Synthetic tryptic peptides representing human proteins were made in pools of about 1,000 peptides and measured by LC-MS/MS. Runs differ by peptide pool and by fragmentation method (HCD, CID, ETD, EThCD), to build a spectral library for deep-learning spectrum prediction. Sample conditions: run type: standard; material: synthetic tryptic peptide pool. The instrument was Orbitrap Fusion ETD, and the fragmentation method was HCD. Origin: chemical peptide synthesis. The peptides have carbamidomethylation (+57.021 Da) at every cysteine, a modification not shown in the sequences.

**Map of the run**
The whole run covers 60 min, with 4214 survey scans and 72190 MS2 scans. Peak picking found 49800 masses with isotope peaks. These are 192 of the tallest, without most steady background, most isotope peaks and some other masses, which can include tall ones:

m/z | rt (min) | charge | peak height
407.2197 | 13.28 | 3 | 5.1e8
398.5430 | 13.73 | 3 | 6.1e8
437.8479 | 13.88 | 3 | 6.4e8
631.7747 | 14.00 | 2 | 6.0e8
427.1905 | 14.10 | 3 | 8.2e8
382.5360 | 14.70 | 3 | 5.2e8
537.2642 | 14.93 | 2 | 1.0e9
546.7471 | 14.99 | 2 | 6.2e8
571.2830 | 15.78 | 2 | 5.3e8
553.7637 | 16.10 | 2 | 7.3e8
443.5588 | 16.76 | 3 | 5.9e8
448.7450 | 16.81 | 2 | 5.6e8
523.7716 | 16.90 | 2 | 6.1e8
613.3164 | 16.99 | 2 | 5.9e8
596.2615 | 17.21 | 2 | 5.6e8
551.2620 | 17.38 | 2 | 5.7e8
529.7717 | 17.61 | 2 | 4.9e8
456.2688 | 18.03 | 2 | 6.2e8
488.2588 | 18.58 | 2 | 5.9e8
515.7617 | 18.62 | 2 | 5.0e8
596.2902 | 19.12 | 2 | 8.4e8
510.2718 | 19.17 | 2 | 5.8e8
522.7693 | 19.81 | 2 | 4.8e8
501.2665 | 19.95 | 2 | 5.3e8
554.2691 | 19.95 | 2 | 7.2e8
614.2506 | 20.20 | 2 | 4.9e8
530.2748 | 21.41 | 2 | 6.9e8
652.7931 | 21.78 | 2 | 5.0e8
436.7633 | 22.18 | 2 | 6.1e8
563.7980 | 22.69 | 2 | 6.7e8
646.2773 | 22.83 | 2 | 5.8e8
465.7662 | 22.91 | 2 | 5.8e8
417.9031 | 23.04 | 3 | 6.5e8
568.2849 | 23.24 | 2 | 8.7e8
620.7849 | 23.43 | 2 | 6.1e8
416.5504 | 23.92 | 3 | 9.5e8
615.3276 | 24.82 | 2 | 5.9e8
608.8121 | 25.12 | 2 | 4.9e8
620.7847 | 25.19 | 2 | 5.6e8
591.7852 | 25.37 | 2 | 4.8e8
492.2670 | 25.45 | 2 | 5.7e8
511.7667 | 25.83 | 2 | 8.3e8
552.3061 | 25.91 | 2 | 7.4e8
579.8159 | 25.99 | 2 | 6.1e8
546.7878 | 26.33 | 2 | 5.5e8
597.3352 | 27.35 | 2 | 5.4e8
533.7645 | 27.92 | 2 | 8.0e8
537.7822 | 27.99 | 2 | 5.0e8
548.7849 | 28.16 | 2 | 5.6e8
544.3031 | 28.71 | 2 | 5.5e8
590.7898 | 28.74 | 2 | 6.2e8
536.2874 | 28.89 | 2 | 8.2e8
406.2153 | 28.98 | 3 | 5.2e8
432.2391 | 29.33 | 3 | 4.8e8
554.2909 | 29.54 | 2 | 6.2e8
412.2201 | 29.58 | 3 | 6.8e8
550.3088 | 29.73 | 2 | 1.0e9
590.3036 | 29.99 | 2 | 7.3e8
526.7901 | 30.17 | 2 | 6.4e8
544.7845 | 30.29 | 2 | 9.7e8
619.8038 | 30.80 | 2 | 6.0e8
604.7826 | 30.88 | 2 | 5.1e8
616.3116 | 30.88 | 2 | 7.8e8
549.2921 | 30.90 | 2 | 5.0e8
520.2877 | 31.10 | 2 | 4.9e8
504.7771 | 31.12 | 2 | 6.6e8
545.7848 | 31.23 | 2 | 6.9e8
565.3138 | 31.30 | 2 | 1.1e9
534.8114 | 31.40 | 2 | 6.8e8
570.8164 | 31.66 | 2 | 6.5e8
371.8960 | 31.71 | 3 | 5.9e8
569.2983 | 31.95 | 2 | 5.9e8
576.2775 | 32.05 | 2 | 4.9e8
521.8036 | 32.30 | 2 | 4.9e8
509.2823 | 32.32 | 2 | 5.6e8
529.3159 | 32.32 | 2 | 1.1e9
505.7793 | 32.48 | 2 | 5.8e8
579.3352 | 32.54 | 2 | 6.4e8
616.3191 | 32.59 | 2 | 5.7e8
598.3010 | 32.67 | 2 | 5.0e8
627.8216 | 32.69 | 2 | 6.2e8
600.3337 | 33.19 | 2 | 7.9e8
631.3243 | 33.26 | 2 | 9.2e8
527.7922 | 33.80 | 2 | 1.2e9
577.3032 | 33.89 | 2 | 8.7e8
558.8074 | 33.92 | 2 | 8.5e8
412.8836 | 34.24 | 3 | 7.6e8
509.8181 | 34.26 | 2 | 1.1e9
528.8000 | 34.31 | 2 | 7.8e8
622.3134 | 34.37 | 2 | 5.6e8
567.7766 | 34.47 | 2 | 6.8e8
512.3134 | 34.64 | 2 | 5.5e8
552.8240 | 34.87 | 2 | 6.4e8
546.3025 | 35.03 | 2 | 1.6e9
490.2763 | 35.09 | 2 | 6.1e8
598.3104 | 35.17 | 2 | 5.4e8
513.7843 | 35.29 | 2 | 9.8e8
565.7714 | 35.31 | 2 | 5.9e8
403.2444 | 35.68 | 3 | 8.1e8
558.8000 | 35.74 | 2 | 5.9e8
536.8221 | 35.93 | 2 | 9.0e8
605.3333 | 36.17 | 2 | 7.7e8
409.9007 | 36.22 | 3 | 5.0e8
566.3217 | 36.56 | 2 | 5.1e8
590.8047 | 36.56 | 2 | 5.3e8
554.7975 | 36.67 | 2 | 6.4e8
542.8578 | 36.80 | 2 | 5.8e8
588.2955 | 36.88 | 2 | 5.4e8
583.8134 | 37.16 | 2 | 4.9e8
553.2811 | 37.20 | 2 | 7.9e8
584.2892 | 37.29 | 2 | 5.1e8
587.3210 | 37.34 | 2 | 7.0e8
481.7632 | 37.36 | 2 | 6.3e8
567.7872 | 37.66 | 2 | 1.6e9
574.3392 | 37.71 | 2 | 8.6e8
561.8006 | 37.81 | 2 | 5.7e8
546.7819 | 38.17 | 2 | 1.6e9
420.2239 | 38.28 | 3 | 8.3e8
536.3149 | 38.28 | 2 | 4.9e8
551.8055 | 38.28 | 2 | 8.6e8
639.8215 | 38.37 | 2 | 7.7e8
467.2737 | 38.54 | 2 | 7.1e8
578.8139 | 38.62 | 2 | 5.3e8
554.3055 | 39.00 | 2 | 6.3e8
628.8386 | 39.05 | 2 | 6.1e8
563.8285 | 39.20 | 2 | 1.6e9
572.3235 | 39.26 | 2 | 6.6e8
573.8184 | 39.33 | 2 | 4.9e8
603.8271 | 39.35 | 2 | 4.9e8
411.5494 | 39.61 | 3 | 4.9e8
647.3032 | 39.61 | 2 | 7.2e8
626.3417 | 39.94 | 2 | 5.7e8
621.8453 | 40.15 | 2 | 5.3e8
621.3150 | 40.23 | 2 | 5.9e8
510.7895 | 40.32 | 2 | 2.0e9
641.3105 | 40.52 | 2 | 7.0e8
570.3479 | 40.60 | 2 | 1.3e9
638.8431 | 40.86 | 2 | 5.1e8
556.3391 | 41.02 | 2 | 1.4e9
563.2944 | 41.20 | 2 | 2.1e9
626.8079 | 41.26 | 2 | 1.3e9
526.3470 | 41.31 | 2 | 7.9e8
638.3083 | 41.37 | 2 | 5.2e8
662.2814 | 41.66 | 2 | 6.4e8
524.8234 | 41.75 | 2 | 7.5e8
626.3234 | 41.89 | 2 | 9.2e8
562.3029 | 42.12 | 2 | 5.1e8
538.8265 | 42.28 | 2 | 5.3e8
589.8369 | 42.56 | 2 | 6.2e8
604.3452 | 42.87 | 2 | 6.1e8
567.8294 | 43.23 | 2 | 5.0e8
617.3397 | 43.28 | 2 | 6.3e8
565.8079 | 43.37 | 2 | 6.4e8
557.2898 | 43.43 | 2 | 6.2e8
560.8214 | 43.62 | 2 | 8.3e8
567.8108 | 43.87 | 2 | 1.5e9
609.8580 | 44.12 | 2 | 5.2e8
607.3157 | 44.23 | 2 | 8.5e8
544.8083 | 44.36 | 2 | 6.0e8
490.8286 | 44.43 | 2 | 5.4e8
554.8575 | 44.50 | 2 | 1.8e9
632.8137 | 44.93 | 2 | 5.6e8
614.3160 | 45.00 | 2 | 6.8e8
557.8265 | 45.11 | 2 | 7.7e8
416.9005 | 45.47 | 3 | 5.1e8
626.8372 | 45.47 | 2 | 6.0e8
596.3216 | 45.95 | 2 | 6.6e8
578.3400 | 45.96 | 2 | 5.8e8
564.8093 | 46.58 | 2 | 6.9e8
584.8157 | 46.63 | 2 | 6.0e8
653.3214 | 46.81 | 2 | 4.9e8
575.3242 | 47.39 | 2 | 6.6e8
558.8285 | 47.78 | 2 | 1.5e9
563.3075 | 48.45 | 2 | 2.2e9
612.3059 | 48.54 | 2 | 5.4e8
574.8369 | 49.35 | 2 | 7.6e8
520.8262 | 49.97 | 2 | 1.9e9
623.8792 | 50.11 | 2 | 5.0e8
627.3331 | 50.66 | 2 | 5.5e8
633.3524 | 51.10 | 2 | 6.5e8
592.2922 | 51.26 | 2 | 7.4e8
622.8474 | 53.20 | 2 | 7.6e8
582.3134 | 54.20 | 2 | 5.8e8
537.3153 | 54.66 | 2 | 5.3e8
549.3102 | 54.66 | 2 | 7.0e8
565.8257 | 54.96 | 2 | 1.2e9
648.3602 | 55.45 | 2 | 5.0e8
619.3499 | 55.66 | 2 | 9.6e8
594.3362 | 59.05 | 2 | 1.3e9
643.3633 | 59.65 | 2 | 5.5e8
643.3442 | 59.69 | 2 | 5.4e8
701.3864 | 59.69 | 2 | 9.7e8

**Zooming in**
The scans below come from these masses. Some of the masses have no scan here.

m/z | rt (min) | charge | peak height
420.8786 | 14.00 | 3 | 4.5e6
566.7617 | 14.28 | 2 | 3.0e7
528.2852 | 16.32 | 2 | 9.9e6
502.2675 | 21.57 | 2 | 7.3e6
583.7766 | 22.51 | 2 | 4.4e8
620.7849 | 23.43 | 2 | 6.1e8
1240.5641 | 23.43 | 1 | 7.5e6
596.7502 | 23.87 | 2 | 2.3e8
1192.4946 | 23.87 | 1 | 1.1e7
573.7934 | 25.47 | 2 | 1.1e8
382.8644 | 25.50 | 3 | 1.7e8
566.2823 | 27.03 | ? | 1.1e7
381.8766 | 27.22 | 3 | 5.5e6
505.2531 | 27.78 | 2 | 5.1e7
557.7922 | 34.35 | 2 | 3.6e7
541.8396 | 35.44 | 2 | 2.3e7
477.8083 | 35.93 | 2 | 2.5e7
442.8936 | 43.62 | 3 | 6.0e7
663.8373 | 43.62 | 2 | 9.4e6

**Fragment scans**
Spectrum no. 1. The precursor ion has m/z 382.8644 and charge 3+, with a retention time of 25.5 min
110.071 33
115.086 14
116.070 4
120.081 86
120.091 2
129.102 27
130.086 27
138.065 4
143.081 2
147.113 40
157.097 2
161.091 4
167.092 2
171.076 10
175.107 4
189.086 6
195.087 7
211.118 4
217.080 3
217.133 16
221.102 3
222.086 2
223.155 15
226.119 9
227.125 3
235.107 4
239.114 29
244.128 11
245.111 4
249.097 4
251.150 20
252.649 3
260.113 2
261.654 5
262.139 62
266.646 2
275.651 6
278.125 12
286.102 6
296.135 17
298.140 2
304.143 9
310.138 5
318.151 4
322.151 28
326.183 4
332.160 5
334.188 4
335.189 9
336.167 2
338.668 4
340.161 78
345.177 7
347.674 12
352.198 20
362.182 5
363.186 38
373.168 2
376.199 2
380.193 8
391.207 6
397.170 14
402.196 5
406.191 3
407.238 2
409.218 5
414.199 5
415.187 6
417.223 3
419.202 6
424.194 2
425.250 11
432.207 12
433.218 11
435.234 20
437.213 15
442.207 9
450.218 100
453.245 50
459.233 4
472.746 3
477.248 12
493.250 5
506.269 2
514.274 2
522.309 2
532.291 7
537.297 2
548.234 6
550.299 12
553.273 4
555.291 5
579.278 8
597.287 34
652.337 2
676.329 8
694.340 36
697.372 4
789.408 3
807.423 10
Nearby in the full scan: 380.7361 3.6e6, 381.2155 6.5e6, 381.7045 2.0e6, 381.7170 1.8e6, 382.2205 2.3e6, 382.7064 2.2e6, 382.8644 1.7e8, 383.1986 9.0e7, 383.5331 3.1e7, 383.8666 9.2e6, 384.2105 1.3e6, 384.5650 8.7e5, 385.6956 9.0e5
Call: TTHLPFSTDK, confident
What each peak is: 110.071 [immonium H] | 120.081 [immonium F] | 129.102 [y1-H2O] | 130.086 [y1-NH3] | 147.113 [y1] | 161.091 [internal ST-CO] | 171.076 [internal ST-H2O] | 175.107 [a2] | 189.086 [internal ST] | 211.118 [internal TH-CO] | 217.080 [internal TD] | 221.102 [internal TH-H2O] | 223.155 [internal HL-CO] | 227.125 [b4^2+] | 235.107 [internal FS] | 239.114 [internal TH] | 244.128 [y2-H2O] | 245.111 [y2-NH3] | 251.150 [internal HL] | 262.139 [y2] | 266.646 [b5-H2O^2+] | 275.651 [b5^2+] | 322.151 [b3-H2O] | 332.160 [internal PFS] | 334.188 [internal THL-H2O] | 338.668 [y6-H2O^2+] | 340.161 [b3] | 345.177 [y3-H2O] | 347.674 [y6^2+] | 352.198 [internal THL] | 363.186 [y3] | 425.250 [a4] | 432.207 [y4-H2O] | 435.234 [b4-H2O] | 450.218 [y4] | 453.245 [b4] | 472.746 [y8^2+] | 522.309 [a5] | 532.291 [b5-H2O] | 548.234 [internal PFSTD] | 550.299 [b5] | 579.278 [y5-H2O] | 597.287 [y5] | 676.329 [y6-H2O] | 694.340 [y6] | 697.372 [b6] | 789.408 [y7-H2O] | 807.423 [y7]

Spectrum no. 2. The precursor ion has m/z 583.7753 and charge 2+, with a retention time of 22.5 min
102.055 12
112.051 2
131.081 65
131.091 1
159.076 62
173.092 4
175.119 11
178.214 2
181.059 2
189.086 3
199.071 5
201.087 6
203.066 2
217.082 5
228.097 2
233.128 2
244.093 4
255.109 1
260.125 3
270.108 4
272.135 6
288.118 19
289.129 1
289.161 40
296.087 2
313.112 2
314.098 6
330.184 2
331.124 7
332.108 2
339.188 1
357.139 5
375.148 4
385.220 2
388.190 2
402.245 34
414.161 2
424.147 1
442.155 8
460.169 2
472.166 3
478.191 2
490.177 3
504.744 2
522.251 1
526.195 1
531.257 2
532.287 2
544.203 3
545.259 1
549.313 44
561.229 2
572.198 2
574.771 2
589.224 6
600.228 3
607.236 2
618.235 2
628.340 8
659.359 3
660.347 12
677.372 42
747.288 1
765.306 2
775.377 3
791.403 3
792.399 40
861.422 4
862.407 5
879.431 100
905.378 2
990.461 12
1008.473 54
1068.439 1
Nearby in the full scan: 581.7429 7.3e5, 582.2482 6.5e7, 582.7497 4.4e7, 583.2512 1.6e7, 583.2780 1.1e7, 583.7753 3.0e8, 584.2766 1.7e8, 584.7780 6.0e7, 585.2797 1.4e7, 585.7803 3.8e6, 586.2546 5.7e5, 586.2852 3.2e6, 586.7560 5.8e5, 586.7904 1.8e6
Call: SAESDQFINR, confident
What each peak is: 102.055 [immonium E] | 131.081 [a2] | 159.076 [b2] | 173.092 [internal AE-CO] | 175.119 [y1] | 189.086 [internal ES-CO] | 199.071 [internal ES-H2O] | 201.087 [internal AE] | 203.066 [internal SD] | 217.082 [internal ES] | 244.093 [internal DQ] | 260.125 [a3] | 270.108 [b3-H2O] | 272.135 [y2-NH3] | 288.118 [b3] | 289.161 [y2] | 313.112 [internal SDQ-H2O] | 314.098 [internal ESD-H2O] | 331.124 [internal SDQ] | 332.108 [internal ESD] | 339.188 [y5^2+] | 357.139 [b4-H2O] | 375.148 [b4] | 385.220 [y3-NH3] | 388.190 [y6-NH3^2+] | 402.245 [y3] | 460.169 [internal ESDQ] | 472.166 [b5-H2O] | 478.191 [internal SDQF] | 490.177 [b5] | 504.744 [y8^2+] | 531.257 [y9-H2O^2+] | 532.287 [y4-NH3] | 549.313 [y4] | 574.771 [parent-H2O^2+] | 600.228 [b6-H2O] | 618.235 [b6] | 660.347 [y5-NH3] | 677.372 [y5] | 747.288 [b7-H2O] | 765.306 [b7] | 775.377 [y6-NH3] | 792.399 [y6] | 861.422 [y7-H2O] | 862.407 [y7-NH3] | 879.431 [y7] | 990.461 [y8-H2O] | 1008.473 [y8]

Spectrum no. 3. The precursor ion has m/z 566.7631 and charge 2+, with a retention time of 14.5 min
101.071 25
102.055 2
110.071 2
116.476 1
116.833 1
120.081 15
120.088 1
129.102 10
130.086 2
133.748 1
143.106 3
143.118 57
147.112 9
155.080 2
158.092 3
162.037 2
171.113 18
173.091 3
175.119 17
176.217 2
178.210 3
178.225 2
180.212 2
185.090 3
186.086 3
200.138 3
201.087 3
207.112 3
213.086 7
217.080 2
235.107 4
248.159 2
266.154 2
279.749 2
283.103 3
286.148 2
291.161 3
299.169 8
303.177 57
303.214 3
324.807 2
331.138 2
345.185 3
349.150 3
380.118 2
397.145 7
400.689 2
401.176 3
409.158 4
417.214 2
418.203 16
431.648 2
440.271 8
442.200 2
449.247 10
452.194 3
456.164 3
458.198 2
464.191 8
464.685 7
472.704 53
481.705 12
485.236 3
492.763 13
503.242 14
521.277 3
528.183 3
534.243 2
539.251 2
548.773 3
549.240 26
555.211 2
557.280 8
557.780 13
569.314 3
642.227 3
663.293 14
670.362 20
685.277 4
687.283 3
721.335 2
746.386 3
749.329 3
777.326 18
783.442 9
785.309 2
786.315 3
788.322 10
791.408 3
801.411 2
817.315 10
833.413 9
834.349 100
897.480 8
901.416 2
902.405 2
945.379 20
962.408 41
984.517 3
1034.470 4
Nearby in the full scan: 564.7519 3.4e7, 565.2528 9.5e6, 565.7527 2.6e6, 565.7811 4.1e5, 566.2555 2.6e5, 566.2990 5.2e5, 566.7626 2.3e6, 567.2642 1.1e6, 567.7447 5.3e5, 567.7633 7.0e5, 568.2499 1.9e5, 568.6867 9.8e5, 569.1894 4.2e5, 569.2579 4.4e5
Call: GIQGNNMDQR, confident
What each peak is: 101.071 [immonium Q] | 143.118 [a2] | 158.092 [y1-NH3] | 171.113 [b2] | 175.119 [y1] | 186.086 [internal QG] | 286.148 [y2-NH3] | 299.169 [b3] | 303.177 [y2] | 401.176 [y3-NH3] | 409.158 [y7-NH3^2+] | 418.203 [y3] | 472.704 [y8-H2O^2+] | 481.705 [y8^2+] | 549.240 [y4] | 663.293 [y5] | 777.326 [y6] | 817.315 [y7-NH3] | 834.349 [y7] | 945.379 [y8-NH3] | 962.408 [y8]

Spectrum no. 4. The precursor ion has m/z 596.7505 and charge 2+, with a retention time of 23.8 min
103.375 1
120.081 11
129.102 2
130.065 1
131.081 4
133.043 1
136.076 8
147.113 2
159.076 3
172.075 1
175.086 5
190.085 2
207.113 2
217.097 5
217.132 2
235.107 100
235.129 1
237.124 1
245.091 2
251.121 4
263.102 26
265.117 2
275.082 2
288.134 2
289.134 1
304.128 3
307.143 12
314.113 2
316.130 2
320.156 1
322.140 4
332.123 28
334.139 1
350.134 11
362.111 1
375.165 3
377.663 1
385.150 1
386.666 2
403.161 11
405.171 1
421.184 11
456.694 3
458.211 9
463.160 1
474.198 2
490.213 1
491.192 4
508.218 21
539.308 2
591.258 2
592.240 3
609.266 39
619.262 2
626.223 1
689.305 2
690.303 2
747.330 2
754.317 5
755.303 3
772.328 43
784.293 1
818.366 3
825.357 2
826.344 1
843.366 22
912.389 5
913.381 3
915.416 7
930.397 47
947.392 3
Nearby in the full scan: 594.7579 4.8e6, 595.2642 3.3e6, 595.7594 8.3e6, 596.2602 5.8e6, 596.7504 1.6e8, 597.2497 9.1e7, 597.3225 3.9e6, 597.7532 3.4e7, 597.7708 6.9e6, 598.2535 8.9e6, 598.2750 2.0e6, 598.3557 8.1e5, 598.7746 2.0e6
Call: DFSAYTSNCK, confident
What each peak is: 120.081 [immonium F] | 129.102 [y1-H2O] | 131.081 [internal SA-CO] | 133.043 [immonium C(cam)] | 136.076 [immonium Y] | 147.113 [y1] | 159.076 [internal SA] | 235.107 [a2] | 237.124 [internal YT-CO] | 245.091 [b2-H2O] | 263.102 [b2] | 265.117 [internal YT] | 275.082 [internal NC] | 289.134 [y2-H2O] | 307.143 [y2] | 322.140 [a3] | 332.123 [b3-H2O] | 350.134 [b3] | 362.111 [internal SNC] | 377.663 [y6-H2O^2+] | 386.666 [y6^2+] | 403.161 [b4-H2O] | 456.694 [y8-H2O^2+] | 463.160 [internal TSNC] | 490.213 [y4-H2O] | 491.192 [y4-NH3] | 508.218 [y4] | 591.258 [y5-H2O] | 592.240 [y5-NH3] | 609.266 [y5] | 755.303 [y6-NH3] | 825.357 [y7-H2O] | 826.344 [y7-NH3] | 843.366 [y7] | 912.389 [y8-H2O] | 913.381 [y8-H2O isotope] | 930.397 [y8]
Further peaks fit a co-eluting peptide: MFPAQEEADR (2+, m/z 597.27): 619.262 [y5] | 747.330 [y6] | 818.366 [y7] | 915.416 [y8]

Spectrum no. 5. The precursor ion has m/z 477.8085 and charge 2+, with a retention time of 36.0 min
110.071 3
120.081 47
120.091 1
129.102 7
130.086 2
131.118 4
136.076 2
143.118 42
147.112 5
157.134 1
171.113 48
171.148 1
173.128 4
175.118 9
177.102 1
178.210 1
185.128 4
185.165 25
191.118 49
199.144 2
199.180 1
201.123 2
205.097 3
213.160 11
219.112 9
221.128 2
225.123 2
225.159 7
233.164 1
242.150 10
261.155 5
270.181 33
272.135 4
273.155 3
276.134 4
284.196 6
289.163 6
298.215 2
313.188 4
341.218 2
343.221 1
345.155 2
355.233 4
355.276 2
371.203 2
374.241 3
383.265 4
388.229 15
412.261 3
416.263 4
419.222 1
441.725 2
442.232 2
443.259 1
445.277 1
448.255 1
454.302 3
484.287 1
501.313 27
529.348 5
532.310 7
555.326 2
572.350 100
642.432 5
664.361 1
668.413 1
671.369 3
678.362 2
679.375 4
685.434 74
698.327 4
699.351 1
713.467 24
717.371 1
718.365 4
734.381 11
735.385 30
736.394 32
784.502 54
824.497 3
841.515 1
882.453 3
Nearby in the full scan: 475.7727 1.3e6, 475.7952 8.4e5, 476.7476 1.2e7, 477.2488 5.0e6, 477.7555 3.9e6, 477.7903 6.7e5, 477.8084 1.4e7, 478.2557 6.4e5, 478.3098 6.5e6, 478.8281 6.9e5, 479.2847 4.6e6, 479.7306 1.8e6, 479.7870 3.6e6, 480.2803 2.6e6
Call: AVVIALVNR, confident
What each peak is: 143.118 [a2] | 157.134 [internal IA-CO] | 171.113 [b2] | 171.148 [internal VV-CO] | 175.118 [y1] | 185.128 [internal IA] | 185.165 [internal VI-CO] | 199.144 [internal VV] | 213.160 [internal VI] | 270.181 [b3] | 272.135 [y2-NH3] | 284.196 [internal VIA] | 289.163 [y2] | 298.215 [internal IAL] | 343.221 [y6^2+] | 371.203 [y3-NH3] | 383.265 [b4] | 388.229 [y3] | 454.302 [b5] | 484.287 [y4-NH3] | 501.313 [y4] | 555.326 [y5-NH3] | 572.350 [y5] | 668.413 [y6-NH3] | 685.434 [y6] | 784.502 [y7]

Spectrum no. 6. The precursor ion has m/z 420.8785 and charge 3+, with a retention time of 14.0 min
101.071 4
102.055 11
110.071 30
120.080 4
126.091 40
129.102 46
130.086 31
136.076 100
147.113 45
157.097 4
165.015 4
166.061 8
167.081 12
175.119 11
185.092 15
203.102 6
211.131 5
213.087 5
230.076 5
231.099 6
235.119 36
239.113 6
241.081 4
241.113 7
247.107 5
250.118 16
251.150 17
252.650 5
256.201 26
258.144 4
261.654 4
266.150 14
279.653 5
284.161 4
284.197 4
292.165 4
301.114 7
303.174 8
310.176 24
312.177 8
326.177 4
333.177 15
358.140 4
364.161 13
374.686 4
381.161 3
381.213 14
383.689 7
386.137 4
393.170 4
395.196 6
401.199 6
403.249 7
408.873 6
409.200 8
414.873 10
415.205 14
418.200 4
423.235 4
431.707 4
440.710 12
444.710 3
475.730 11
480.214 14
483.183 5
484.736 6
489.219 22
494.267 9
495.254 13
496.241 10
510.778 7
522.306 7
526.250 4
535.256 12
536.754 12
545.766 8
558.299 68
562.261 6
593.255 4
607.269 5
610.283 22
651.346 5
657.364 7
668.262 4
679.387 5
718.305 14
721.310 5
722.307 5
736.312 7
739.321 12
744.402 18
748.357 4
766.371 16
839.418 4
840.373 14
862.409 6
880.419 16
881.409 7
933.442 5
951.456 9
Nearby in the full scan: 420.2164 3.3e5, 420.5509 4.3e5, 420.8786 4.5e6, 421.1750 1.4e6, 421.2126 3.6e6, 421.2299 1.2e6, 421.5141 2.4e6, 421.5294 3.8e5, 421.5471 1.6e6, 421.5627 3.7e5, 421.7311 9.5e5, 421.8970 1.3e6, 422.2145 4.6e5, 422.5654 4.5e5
Call: [Acetyl]-KIHTEDNAYK, probable
What each peak is: 102.055 [immonium E] | 110.071 [immonium H] | 129.102 [y1-H2O] | 130.086 [y1-NH3] | 136.076 [immonium Y] | 147.113 [y1] | 203.102 [internal TE-CO] | 211.131 [b3^2+] | 213.087 [internal TE-H2O] | 230.076 [internal DN] | 231.099 [internal TE] | 239.113 [internal HT] | 251.150 [internal IH] | 252.650 [b4-H2O^2+] | 256.201 [a2] | 261.654 [b4^2+] | 284.197 [b2] | 292.165 [y2-H2O] | 301.114 [internal DNA] | 310.176 [y2] | 326.177 [b5^2+] | 374.686 [b6-H2O^2+] | 381.213 [y3] | 383.689 [b6^2+] | 403.249 [b3-H2O] | 414.873 [parent-H2O^3+] | 415.205 [parent-NH3^3+] | 431.707 [b7-H2O^2+] | 440.710 [b7^2+] | 480.214 [y8-H2O^2+] | 483.183 [internal HTED] | 489.219 [y8^2+] | 495.254 [y4] | 522.306 [b4] | 536.754 [y9-H2O^2+] | 545.766 [y9^2+] | 593.255 [y5-NH3] | 610.283 [y5] | 651.346 [b5] | 721.310 [y6-H2O] | 722.307 [y6-NH3] | 739.321 [y6] | 748.357 [b6-H2O] | 766.371 [b6] | 840.373 [y7] | 862.409 [b7-H2O] | 880.419 [b7] | 881.409 [b7 isotope] | 933.442 [b8-H2O] | 951.456 [b8]

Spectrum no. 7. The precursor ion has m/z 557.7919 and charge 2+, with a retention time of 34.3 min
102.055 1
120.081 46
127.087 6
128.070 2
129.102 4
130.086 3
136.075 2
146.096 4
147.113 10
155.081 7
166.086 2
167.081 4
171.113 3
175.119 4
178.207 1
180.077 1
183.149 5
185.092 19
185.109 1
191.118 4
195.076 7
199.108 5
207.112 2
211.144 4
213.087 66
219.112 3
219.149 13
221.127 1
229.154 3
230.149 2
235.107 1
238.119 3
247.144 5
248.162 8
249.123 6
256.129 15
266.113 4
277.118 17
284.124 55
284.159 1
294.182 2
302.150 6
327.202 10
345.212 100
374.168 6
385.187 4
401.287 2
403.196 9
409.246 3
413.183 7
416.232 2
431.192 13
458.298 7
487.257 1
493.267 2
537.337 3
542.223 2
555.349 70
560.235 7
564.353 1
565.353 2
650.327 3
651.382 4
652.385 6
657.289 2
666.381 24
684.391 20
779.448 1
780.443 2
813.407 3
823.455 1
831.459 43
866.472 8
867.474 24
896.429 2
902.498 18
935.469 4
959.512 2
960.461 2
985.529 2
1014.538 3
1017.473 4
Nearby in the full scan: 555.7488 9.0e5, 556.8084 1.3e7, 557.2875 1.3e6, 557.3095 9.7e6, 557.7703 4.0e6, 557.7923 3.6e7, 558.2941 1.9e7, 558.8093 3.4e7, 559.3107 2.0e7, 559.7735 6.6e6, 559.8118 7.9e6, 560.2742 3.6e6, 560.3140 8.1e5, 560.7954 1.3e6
Call: [Delta:H(2)C(2)]-EGAFEPLPTK, probable
What each peak is: 102.055 [immonium E] | 120.081 [immonium F] | 128.070 [a1] | 129.102 [y1-H2O] | 130.086 [y1-NH3] | 147.113 [y1] | 171.113 [internal PT-CO] | 183.149 [internal PL-CO] | 185.092 [a2] | 191.118 [internal AF-CO] | 195.076 [b2-H2O] | 199.108 [internal PT] | 211.144 [internal PL] | 213.087 [b2] | 219.112 [internal AF] | 230.149 [y2-H2O] | 248.162 [y2] | 249.123 [internal FE-CO] | 256.129 [a3] | 266.113 [b3-H2O] | 277.118 [internal FE] | 284.124 [b3] | 327.202 [y3-H2O] | 345.212 [y3] | 374.168 [internal FEP] | 403.196 [a4] | 409.246 [internal PLPT] | 413.183 [b4-H2O] | 416.232 [y7^2+] | 431.192 [b4] | 458.298 [y4] | 487.257 [internal FEPL] | 537.337 [y5-H2O] | 542.223 [b5-H2O] | 555.349 [y5] | 560.235 [b5] | 657.289 [b6] | 666.381 [y6-H2O] | 684.391 [y6] | 831.459 [y7] | 902.498 [y8] | 959.512 [y9]

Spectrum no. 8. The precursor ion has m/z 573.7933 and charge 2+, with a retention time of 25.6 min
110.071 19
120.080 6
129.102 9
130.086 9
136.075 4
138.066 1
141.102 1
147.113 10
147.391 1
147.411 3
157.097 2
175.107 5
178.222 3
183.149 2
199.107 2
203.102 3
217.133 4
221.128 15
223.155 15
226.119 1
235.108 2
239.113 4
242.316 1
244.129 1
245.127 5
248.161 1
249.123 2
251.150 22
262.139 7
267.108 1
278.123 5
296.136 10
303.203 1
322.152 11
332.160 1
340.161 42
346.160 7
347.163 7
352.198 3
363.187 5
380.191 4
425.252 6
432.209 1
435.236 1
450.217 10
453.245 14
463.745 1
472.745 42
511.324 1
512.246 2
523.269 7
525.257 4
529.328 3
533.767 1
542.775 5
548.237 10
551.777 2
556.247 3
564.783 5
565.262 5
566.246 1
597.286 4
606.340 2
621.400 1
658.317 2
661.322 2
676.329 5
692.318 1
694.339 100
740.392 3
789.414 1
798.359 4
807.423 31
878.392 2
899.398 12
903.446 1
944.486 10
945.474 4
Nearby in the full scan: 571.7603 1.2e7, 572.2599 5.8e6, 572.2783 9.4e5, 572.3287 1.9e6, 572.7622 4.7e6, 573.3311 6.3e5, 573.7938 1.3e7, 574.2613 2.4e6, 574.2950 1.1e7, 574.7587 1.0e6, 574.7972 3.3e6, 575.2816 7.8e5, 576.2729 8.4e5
Same neutral mass as scan 1, at another charge and at about the same time. The peaks in common include that scan's y1, y2, y3, y4, y5, y6, y7 and y8^2+.
Call: TTHLPFSTDK, confident
What each peak is: 110.071 [immonium H] | 120.080 [immonium F] | 129.102 [y1-H2O] | 130.086 [y1-NH3] | 147.113 [y1] | 175.107 [a2] | 203.102 [b2] | 217.133 [internal PF-CO] | 223.155 [internal HL-CO] | 235.108 [internal FS] | 239.113 [internal TH] | 244.129 [y2-H2O] | 245.127 [internal PF] | 251.150 [internal HL] | 262.139 [y2] | 322.152 [b3-H2O] | 332.160 [internal PFS] | 340.161 [b3] | 346.160 [y3-NH3] | 352.198 [internal THL] | 363.187 [y3] | 425.252 [a4] | 432.209 [y4-H2O] | 435.236 [b4-H2O] | 450.217 [y4] | 453.245 [b4] | 463.745 [y8-H2O^2+] | 472.745 [y8^2+] | 523.269 [y9^2+] | 548.237 [internal PFSTD] | 564.783 [parent-H2O^2+] | 597.286 [y5] | 676.329 [y6-H2O] | 694.339 [y6] | 789.414 [y7-H2O] | 807.423 [y7] | 944.486 [y8] | 945.474 [y8 isotope]

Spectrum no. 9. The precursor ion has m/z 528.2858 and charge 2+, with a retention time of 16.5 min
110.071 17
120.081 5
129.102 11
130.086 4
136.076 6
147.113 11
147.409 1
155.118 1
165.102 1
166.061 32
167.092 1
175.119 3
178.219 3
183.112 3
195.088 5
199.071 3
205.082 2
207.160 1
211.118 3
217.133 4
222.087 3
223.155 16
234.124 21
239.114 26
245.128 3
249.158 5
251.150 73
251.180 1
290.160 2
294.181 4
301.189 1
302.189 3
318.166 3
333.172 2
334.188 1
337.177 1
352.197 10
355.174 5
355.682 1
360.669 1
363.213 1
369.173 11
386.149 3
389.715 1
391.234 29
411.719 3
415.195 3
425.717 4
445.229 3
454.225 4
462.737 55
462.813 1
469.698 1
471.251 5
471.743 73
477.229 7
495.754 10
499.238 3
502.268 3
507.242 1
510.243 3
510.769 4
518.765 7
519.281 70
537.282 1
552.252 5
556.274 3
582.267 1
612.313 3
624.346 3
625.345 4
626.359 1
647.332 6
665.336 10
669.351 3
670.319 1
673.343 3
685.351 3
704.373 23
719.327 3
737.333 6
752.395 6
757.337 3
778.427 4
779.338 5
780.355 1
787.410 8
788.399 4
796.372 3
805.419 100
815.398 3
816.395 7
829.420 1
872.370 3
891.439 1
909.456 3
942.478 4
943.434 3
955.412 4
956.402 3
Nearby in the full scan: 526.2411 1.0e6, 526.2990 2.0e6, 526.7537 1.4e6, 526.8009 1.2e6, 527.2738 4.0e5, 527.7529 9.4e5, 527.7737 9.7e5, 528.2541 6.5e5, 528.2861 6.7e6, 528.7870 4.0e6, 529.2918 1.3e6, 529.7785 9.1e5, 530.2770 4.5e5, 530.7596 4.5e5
Call: IHTGQQPFK, confident
What each peak is: 110.071 [immonium H] | 120.081 [immonium F] | 129.102 [y1-H2O] | 130.086 [y1-NH3] | 147.113 [y1] | 211.118 [internal HT-CO] | 217.133 [internal PF-CO] | 223.155 [a2] | 239.114 [internal HT] | 245.128 [internal PF] | 251.150 [b2] | 294.181 [y2] | 333.172 [b6^2+] | 334.188 [b3-H2O] | 352.197 [b3] | 391.234 [y3] | 415.195 [internal TGQQ] | 462.737 [y8-H2O^2+] | 471.743 [y8^2+] | 502.268 [y4-NH3] | 537.282 [b5] | 665.336 [b6] | 704.373 [y6] | 787.410 [y7-H2O] | 788.399 [y7-NH3] | 805.419 [y7] | 891.439 [b8-H2O] | 909.456 [b8] | 942.478 [y8]

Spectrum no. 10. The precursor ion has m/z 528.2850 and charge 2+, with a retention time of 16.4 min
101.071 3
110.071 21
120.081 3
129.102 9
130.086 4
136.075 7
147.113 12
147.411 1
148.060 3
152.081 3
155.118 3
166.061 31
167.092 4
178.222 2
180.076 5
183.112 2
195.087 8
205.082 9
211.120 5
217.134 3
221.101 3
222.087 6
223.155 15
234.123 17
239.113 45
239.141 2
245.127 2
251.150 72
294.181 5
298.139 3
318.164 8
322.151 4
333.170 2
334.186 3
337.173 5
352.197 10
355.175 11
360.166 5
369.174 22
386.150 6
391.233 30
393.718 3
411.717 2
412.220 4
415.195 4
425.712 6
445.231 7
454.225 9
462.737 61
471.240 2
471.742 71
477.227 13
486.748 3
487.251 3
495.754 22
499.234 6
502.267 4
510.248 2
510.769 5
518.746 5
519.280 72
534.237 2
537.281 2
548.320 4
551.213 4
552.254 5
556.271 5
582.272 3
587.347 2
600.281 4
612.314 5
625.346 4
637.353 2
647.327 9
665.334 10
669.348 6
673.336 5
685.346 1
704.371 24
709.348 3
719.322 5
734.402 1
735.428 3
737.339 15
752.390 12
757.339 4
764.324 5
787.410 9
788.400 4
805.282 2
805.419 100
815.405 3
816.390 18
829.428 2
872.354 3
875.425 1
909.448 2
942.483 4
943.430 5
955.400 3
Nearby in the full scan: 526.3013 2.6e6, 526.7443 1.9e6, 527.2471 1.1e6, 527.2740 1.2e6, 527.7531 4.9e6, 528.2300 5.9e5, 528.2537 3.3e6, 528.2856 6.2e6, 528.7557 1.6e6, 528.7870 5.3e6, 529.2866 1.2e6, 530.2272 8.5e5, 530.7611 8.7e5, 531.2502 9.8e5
The same precursor as scan 9 and at about the same time. Shared peaks include scan 9's b8, y1, y2, y3, y6, y7, y8 and y8^2+.
Call: IHTGQQPFK, confident
What each peak is: 101.071 [immonium Q] | 110.071 [immonium H] | 120.081 [immonium F] | 129.102 [y1-H2O] | 130.086 [y1-NH3] | 147.113 [y1] | 211.120 [internal HT-CO] | 217.134 [internal PF-CO] | 221.101 [internal HT-H2O] | 223.155 [a2] | 239.113 [internal HT] | 245.127 [internal PF] | 251.150 [b2] | 294.181 [y2] | 333.170 [b6^2+] | 334.186 [b3-H2O] | 352.197 [b3] | 391.233 [y3] | 415.195 [internal TGQQ] | 462.737 [y8-H2O^2+] | 471.742 [y8^2+] | 502.267 [y4-NH3] | 537.281 [b5] | 665.334 [b6] | 704.371 [y6] | 787.410 [y7-H2O] | 788.400 [y7-NH3] | 805.419 [y7] | 909.448 [b8] | 942.483 [y8]

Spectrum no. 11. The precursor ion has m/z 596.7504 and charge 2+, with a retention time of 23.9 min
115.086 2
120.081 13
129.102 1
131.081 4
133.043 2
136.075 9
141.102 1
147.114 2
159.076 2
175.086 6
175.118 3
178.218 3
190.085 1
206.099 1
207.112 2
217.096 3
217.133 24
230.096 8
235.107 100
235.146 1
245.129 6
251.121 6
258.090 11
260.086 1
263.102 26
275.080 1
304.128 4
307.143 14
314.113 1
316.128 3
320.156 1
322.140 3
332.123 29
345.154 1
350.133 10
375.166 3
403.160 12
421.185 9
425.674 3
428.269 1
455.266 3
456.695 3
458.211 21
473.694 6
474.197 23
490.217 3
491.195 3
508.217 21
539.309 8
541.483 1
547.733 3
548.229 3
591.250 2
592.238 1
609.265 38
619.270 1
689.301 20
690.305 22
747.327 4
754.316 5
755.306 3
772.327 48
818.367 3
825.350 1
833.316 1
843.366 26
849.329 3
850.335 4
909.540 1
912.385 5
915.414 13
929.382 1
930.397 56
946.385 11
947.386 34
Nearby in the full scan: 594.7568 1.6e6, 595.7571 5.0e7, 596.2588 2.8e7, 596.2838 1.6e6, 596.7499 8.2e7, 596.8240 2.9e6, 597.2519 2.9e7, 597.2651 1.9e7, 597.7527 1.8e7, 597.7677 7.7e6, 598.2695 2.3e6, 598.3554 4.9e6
Same precursor as scan 4 and at about the same time. The peaks in common include that scan's b2, b3, y1, y2, y4, y5, y7 and y8.
Call: DFSAYTSNCK, confident
What each peak is: 120.081 [immonium F] | 129.102 [y1-H2O] | 131.081 [internal SA-CO] | 133.043 [immonium C(cam)] | 136.075 [immonium Y] | 147.114 [y1] | 159.076 [internal SA] | 235.107 [a2] | 263.102 [b2] | 275.080 [internal NC] | 307.143 [y2] | 322.140 [a3] | 332.123 [b3-H2O] | 350.133 [b3] | 403.160 [b4-H2O] | 456.695 [y8-H2O^2+] | 491.195 [y4-NH3] | 508.217 [y4] | 591.250 [y5-H2O] | 592.238 [y5-NH3] | 609.265 [y5] | 755.306 [y6-NH3] | 825.350 [y7-H2O] | 843.366 [y7] | 912.385 [y8-H2O] | 930.397 [y8]
Further peaks fit a co-eluting peptide: MFPAQEEADR (2+, m/z 597.27): 175.118 [y1] | 490.217 [y4] | 619.270 [y5] | 747.327 [y6] | 818.367 [y7] | 915.414 [y8]

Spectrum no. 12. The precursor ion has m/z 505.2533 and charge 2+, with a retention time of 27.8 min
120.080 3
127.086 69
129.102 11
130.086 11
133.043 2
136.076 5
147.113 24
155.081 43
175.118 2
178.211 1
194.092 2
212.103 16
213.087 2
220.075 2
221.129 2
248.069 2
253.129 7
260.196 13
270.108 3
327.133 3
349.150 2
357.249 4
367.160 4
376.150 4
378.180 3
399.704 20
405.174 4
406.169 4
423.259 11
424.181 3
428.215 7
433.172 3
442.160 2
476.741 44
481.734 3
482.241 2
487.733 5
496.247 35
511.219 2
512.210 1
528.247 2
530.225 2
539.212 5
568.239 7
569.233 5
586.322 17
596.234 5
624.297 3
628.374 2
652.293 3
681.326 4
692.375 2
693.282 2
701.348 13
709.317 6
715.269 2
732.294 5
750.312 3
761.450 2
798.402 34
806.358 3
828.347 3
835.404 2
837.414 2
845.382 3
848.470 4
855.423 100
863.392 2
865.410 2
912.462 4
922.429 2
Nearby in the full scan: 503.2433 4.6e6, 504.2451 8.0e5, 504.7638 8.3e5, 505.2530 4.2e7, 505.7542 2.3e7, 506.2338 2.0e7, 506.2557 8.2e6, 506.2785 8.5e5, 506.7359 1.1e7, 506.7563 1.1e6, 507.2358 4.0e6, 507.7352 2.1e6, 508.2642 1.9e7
Call: GPGPDYYLK, confident
What each peak is: 127.086 [a2] | 129.102 [y1-H2O] | 130.086 [y1-NH3] | 136.076 [immonium Y] | 147.113 [y1] | 155.081 [b2] | 194.092 [b3-H2O] | 212.103 [b3] | 213.087 [internal PD] | 260.196 [y2] | 270.108 [internal GPD] | 327.133 [internal YY] | 367.160 [internal PGPD] | 376.150 [internal PDY] | 399.704 [y6^2+] | 406.169 [b5-H2O] | 423.259 [y3] | 424.181 [b5] | 428.215 [y7^2+] | 433.172 [internal GPDY] | 442.160 [internal DYY] | 476.741 [y8^2+] | 496.247 [parent-H2O^2+] | 530.225 [internal PGPDY] | 539.212 [internal PDYY] | 569.233 [b6-H2O] | 586.322 [y4] | 652.293 [internal PDYYL] | 693.282 [internal PGPDYY] | 701.348 [y5] | 732.294 [b7-H2O] | 750.312 [b7] | 798.402 [y6] | 835.404 [a8] | 837.414 [y7-H2O] | 845.382 [b8-H2O] | 855.423 [y7] | 863.392 [b8]

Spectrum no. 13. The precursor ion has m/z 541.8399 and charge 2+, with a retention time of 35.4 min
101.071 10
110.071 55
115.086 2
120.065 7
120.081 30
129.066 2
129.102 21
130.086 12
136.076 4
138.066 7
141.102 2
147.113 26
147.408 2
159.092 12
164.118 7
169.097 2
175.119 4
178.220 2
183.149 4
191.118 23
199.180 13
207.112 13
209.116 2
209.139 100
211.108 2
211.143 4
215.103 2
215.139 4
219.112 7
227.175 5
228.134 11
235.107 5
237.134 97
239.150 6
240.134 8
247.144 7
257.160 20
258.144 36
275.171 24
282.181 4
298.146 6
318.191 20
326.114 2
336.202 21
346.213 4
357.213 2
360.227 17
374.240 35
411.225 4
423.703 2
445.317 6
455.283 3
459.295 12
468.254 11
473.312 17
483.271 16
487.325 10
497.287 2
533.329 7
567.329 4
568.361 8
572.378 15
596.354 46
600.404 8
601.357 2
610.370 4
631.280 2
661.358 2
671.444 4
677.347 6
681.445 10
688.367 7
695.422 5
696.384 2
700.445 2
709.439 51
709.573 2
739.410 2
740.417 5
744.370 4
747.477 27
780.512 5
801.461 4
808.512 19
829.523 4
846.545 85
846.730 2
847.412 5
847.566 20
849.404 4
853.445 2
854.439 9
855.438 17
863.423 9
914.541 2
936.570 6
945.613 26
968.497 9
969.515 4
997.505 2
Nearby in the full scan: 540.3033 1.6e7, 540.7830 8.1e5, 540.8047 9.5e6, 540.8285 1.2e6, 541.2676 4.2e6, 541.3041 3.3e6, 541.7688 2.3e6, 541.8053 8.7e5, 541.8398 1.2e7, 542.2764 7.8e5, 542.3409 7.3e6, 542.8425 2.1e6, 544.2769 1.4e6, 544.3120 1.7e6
Call: HVVFLIVQK, confident
What each peak is: 101.071 [immonium Q] | 110.071 [immonium H] | 120.081 [immonium F] | 129.102 [y1-H2O] | 130.086 [y1-NH3] | 147.113 [y1] | 199.180 [internal LI-CO] | 209.139 [a2] | 227.175 [internal LI] | 228.134 [internal VQ] | 237.134 [b2] | 247.144 [internal VF] | 257.160 [y2-H2O] | 258.144 [y2-NH3] | 275.171 [y2] | 318.191 [b3-H2O] | 336.202 [b3] | 346.213 [internal VVF] | 357.213 [y3-NH3] | 360.227 [internal VFL] | 374.240 [y3] | 455.283 [a4] | 459.295 [internal VVFL] | 473.312 [y8^2+] | 483.271 [b4] | 487.325 [y4] | 533.329 [parent-NH3^2+] | 568.361 [a5] | 596.354 [b5] | 600.404 [y5] | 681.445 [a6] | 709.439 [b6] | 747.477 [y6] | 780.512 [a7] | 808.512 [b7] | 829.523 [y7-NH3] | 846.545 [y7] | 936.570 [b8] | 945.613 [y8]

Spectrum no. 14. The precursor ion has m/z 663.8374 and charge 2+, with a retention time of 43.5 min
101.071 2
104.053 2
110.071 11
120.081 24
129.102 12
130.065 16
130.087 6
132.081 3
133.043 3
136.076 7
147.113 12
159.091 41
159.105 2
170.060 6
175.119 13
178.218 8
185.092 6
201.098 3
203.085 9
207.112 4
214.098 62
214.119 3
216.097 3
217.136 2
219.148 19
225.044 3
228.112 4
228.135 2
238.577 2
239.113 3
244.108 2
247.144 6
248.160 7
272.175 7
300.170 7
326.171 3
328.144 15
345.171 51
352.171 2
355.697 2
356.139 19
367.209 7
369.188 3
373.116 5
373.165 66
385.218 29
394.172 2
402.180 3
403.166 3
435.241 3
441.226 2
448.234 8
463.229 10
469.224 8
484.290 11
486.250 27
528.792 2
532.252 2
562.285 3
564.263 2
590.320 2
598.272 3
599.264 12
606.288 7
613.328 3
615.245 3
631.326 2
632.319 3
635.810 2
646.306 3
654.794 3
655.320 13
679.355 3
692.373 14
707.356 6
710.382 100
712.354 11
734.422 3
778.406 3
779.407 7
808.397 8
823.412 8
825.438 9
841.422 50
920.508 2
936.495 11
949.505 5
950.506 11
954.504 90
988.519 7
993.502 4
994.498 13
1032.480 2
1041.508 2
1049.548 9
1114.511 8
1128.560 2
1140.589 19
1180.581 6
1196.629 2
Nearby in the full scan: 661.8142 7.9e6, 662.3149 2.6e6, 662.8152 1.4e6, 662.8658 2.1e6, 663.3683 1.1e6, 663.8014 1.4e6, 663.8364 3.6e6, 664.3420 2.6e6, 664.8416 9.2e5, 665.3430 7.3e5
Call: WWLMPEVHTK, confident
What each peak is: 104.053 [immonium M] | 110.071 [immonium H] | 129.102 [y1-H2O] | 130.087 [y1-NH3] | 147.113 [y1] | 159.091 [immonium W] | 239.113 [internal HT] | 248.160 [y2] | 272.175 [internal WL-CO] | 300.170 [internal WL] | 326.171 [internal PEV] | 345.171 [a2] | 355.697 [y6^2+] | 367.209 [y3-H2O] | 373.165 [b2] | 385.218 [y3] | 463.229 [internal PEVH] | 484.290 [y4] | 486.250 [b3] | 562.285 [y9-NH3^2+] | 613.328 [y5] | 655.320 [parent-NH3^2+] | 692.373 [y6-H2O] | 710.382 [y6] | 823.412 [y7-H2O] | 841.422 [y7] | 936.495 [y8-H2O] | 954.504 [y8] | 1140.589 [y9]

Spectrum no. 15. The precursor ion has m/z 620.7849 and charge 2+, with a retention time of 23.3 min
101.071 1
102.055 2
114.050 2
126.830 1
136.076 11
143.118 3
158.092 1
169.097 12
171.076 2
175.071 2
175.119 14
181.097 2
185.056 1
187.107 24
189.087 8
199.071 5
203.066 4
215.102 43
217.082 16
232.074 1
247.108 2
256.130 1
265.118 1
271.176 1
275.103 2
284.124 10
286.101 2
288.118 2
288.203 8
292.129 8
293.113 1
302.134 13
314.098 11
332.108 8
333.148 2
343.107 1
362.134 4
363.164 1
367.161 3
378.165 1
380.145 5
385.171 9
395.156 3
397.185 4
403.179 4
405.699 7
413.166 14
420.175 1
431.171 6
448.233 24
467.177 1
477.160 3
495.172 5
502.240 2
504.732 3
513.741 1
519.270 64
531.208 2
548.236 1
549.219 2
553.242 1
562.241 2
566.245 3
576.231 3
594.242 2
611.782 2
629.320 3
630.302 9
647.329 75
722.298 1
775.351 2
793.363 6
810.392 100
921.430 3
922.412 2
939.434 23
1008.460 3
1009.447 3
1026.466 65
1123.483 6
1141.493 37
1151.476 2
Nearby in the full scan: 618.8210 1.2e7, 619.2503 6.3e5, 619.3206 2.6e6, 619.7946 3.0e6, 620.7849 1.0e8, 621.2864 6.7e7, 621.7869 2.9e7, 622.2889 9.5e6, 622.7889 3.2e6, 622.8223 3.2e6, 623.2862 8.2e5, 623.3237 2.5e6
Call: VDSEYQACLR, confident
What each peak is: 101.071 [immonium Q] | 102.055 [immonium E] | 136.076 [immonium Y] | 158.092 [y1-NH3] | 175.071 [internal DS-CO] | 175.119 [y1] | 185.056 [internal DS-H2O] | 187.107 [a2] | 189.087 [internal SE-CO] | 199.071 [internal SE-H2O] | 203.066 [internal DS] | 215.102 [b2] | 217.082 [internal SE] | 232.074 [internal AC] | 265.118 [internal EY-CO] | 271.176 [y2-NH3] | 275.103 [internal EY-H2O] | 284.124 [b3-H2O] | 288.203 [y2] | 292.129 [internal YQ] | 293.113 [internal EY] | 302.134 [b3] | 314.098 [internal DSE-H2O] | 332.108 [internal DSE] | 362.134 [internal SEY-H2O] | 363.164 [internal YQA] | 380.145 [internal SEY] | 397.185 [y6-NH3^2+] | 405.699 [y6^2+] | 413.166 [b4-H2O] | 448.233 [y3] | 495.172 [internal DSEY] | 502.240 [y4-NH3] | 504.732 [y8-H2O^2+] | 513.741 [y8^2+] | 519.270 [y4] | 562.241 [y9-H2O^2+] | 566.245 [a5] | 576.231 [b5-H2O] | 594.242 [b5] | 611.782 [parent-H2O^2+] | 630.302 [y5-NH3] | 647.329 [y5] | 722.298 [b6] | 810.392 [y6] | 921.430 [y7-H2O] | 922.412 [y7-NH3] | 939.434 [y7] | 1008.460 [y8-H2O] | 1009.447 [y8-NH3] | 1026.466 [y8] | 1123.483 [y9-H2O] | 1141.493 [y9]

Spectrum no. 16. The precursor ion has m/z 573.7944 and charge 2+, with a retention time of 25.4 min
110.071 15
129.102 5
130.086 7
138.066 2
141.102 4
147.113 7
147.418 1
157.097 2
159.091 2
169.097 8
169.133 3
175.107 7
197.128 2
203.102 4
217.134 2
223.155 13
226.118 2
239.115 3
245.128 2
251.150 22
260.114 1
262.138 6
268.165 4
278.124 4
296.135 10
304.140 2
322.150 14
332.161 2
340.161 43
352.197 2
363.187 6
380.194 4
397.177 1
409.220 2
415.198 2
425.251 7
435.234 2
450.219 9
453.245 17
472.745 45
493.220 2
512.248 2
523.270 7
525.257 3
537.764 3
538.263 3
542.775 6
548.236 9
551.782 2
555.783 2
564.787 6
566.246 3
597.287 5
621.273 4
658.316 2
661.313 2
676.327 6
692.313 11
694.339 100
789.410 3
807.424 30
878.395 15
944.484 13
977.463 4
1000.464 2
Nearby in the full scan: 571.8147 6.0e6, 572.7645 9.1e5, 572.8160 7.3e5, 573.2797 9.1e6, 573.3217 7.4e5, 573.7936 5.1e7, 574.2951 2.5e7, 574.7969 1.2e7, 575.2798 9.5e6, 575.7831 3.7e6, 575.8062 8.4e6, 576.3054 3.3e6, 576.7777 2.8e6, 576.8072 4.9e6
Same precursor as scan 8 and at about the same time. The peaks in common include scan 8's y3, y4, y5, y6, y7, y8, y8^2+ and y9^2+.
Call: TTHLPFSTDK, confident
What each peak is: 110.071 [immonium H] | 129.102 [y1-H2O] | 130.086 [y1-NH3] | 147.113 [y1] | 175.107 [a2] | 203.102 [b2] | 217.134 [internal PF-CO] | 223.155 [internal HL-CO] | 239.115 [internal TH] | 245.128 [internal PF] | 251.150 [internal HL] | 262.138 [y2] | 322.150 [b3-H2O] | 332.161 [internal PFS] | 340.161 [b3] | 352.197 [internal THL] | 363.187 [y3] | 425.251 [a4] | 435.234 [b4-H2O] | 450.219 [y4] | 453.245 [b4] | 472.745 [y8^2+] | 523.270 [y9^2+] | 548.236 [internal PFSTD] | 564.787 [parent-H2O^2+] | 597.287 [y5] | 676.327 [y6-H2O] | 694.339 [y6] | 789.410 [y7-H2O] | 807.424 [y7] | 944.484 [y8] | 1000.464 [b9]
Further peaks fit a co-eluting peptide: APVWAQCASR (2+, m/z 573.28): 169.097 [b2] | 268.165 [b3] | 493.220 [y4] | 621.273 [y5] | 692.313 [y6] | 878.395 [y7] | 977.463 [y8]

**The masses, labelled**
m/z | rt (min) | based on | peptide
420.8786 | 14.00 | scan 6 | [Acetyl]-KIHTEDNAYK
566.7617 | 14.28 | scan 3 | GIQGNNMDQR
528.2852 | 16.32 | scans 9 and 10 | IHTGQQPFK
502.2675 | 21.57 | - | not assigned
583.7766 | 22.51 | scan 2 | SAESDQFINR
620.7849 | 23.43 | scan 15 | VDSEYQACLR
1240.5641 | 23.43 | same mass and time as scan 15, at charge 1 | VDSEYQACLR
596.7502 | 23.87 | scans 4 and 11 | DFSAYTSNCK
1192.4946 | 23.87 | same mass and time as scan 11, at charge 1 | DFSAYTSNCK
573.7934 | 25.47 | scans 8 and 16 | TTHLPFSTDK
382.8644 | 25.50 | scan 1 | TTHLPFSTDK
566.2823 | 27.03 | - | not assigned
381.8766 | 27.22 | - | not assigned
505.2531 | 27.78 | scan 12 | GPGPDYYLK
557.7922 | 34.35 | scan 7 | [Delta:H(2)C(2)]-EGAFEPLPTK
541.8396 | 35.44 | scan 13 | HVVFLIVQK
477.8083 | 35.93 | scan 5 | AVVIALVNR
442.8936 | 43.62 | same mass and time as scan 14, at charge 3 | WWLMPEVHTK
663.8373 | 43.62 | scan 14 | WWLMPEVHTK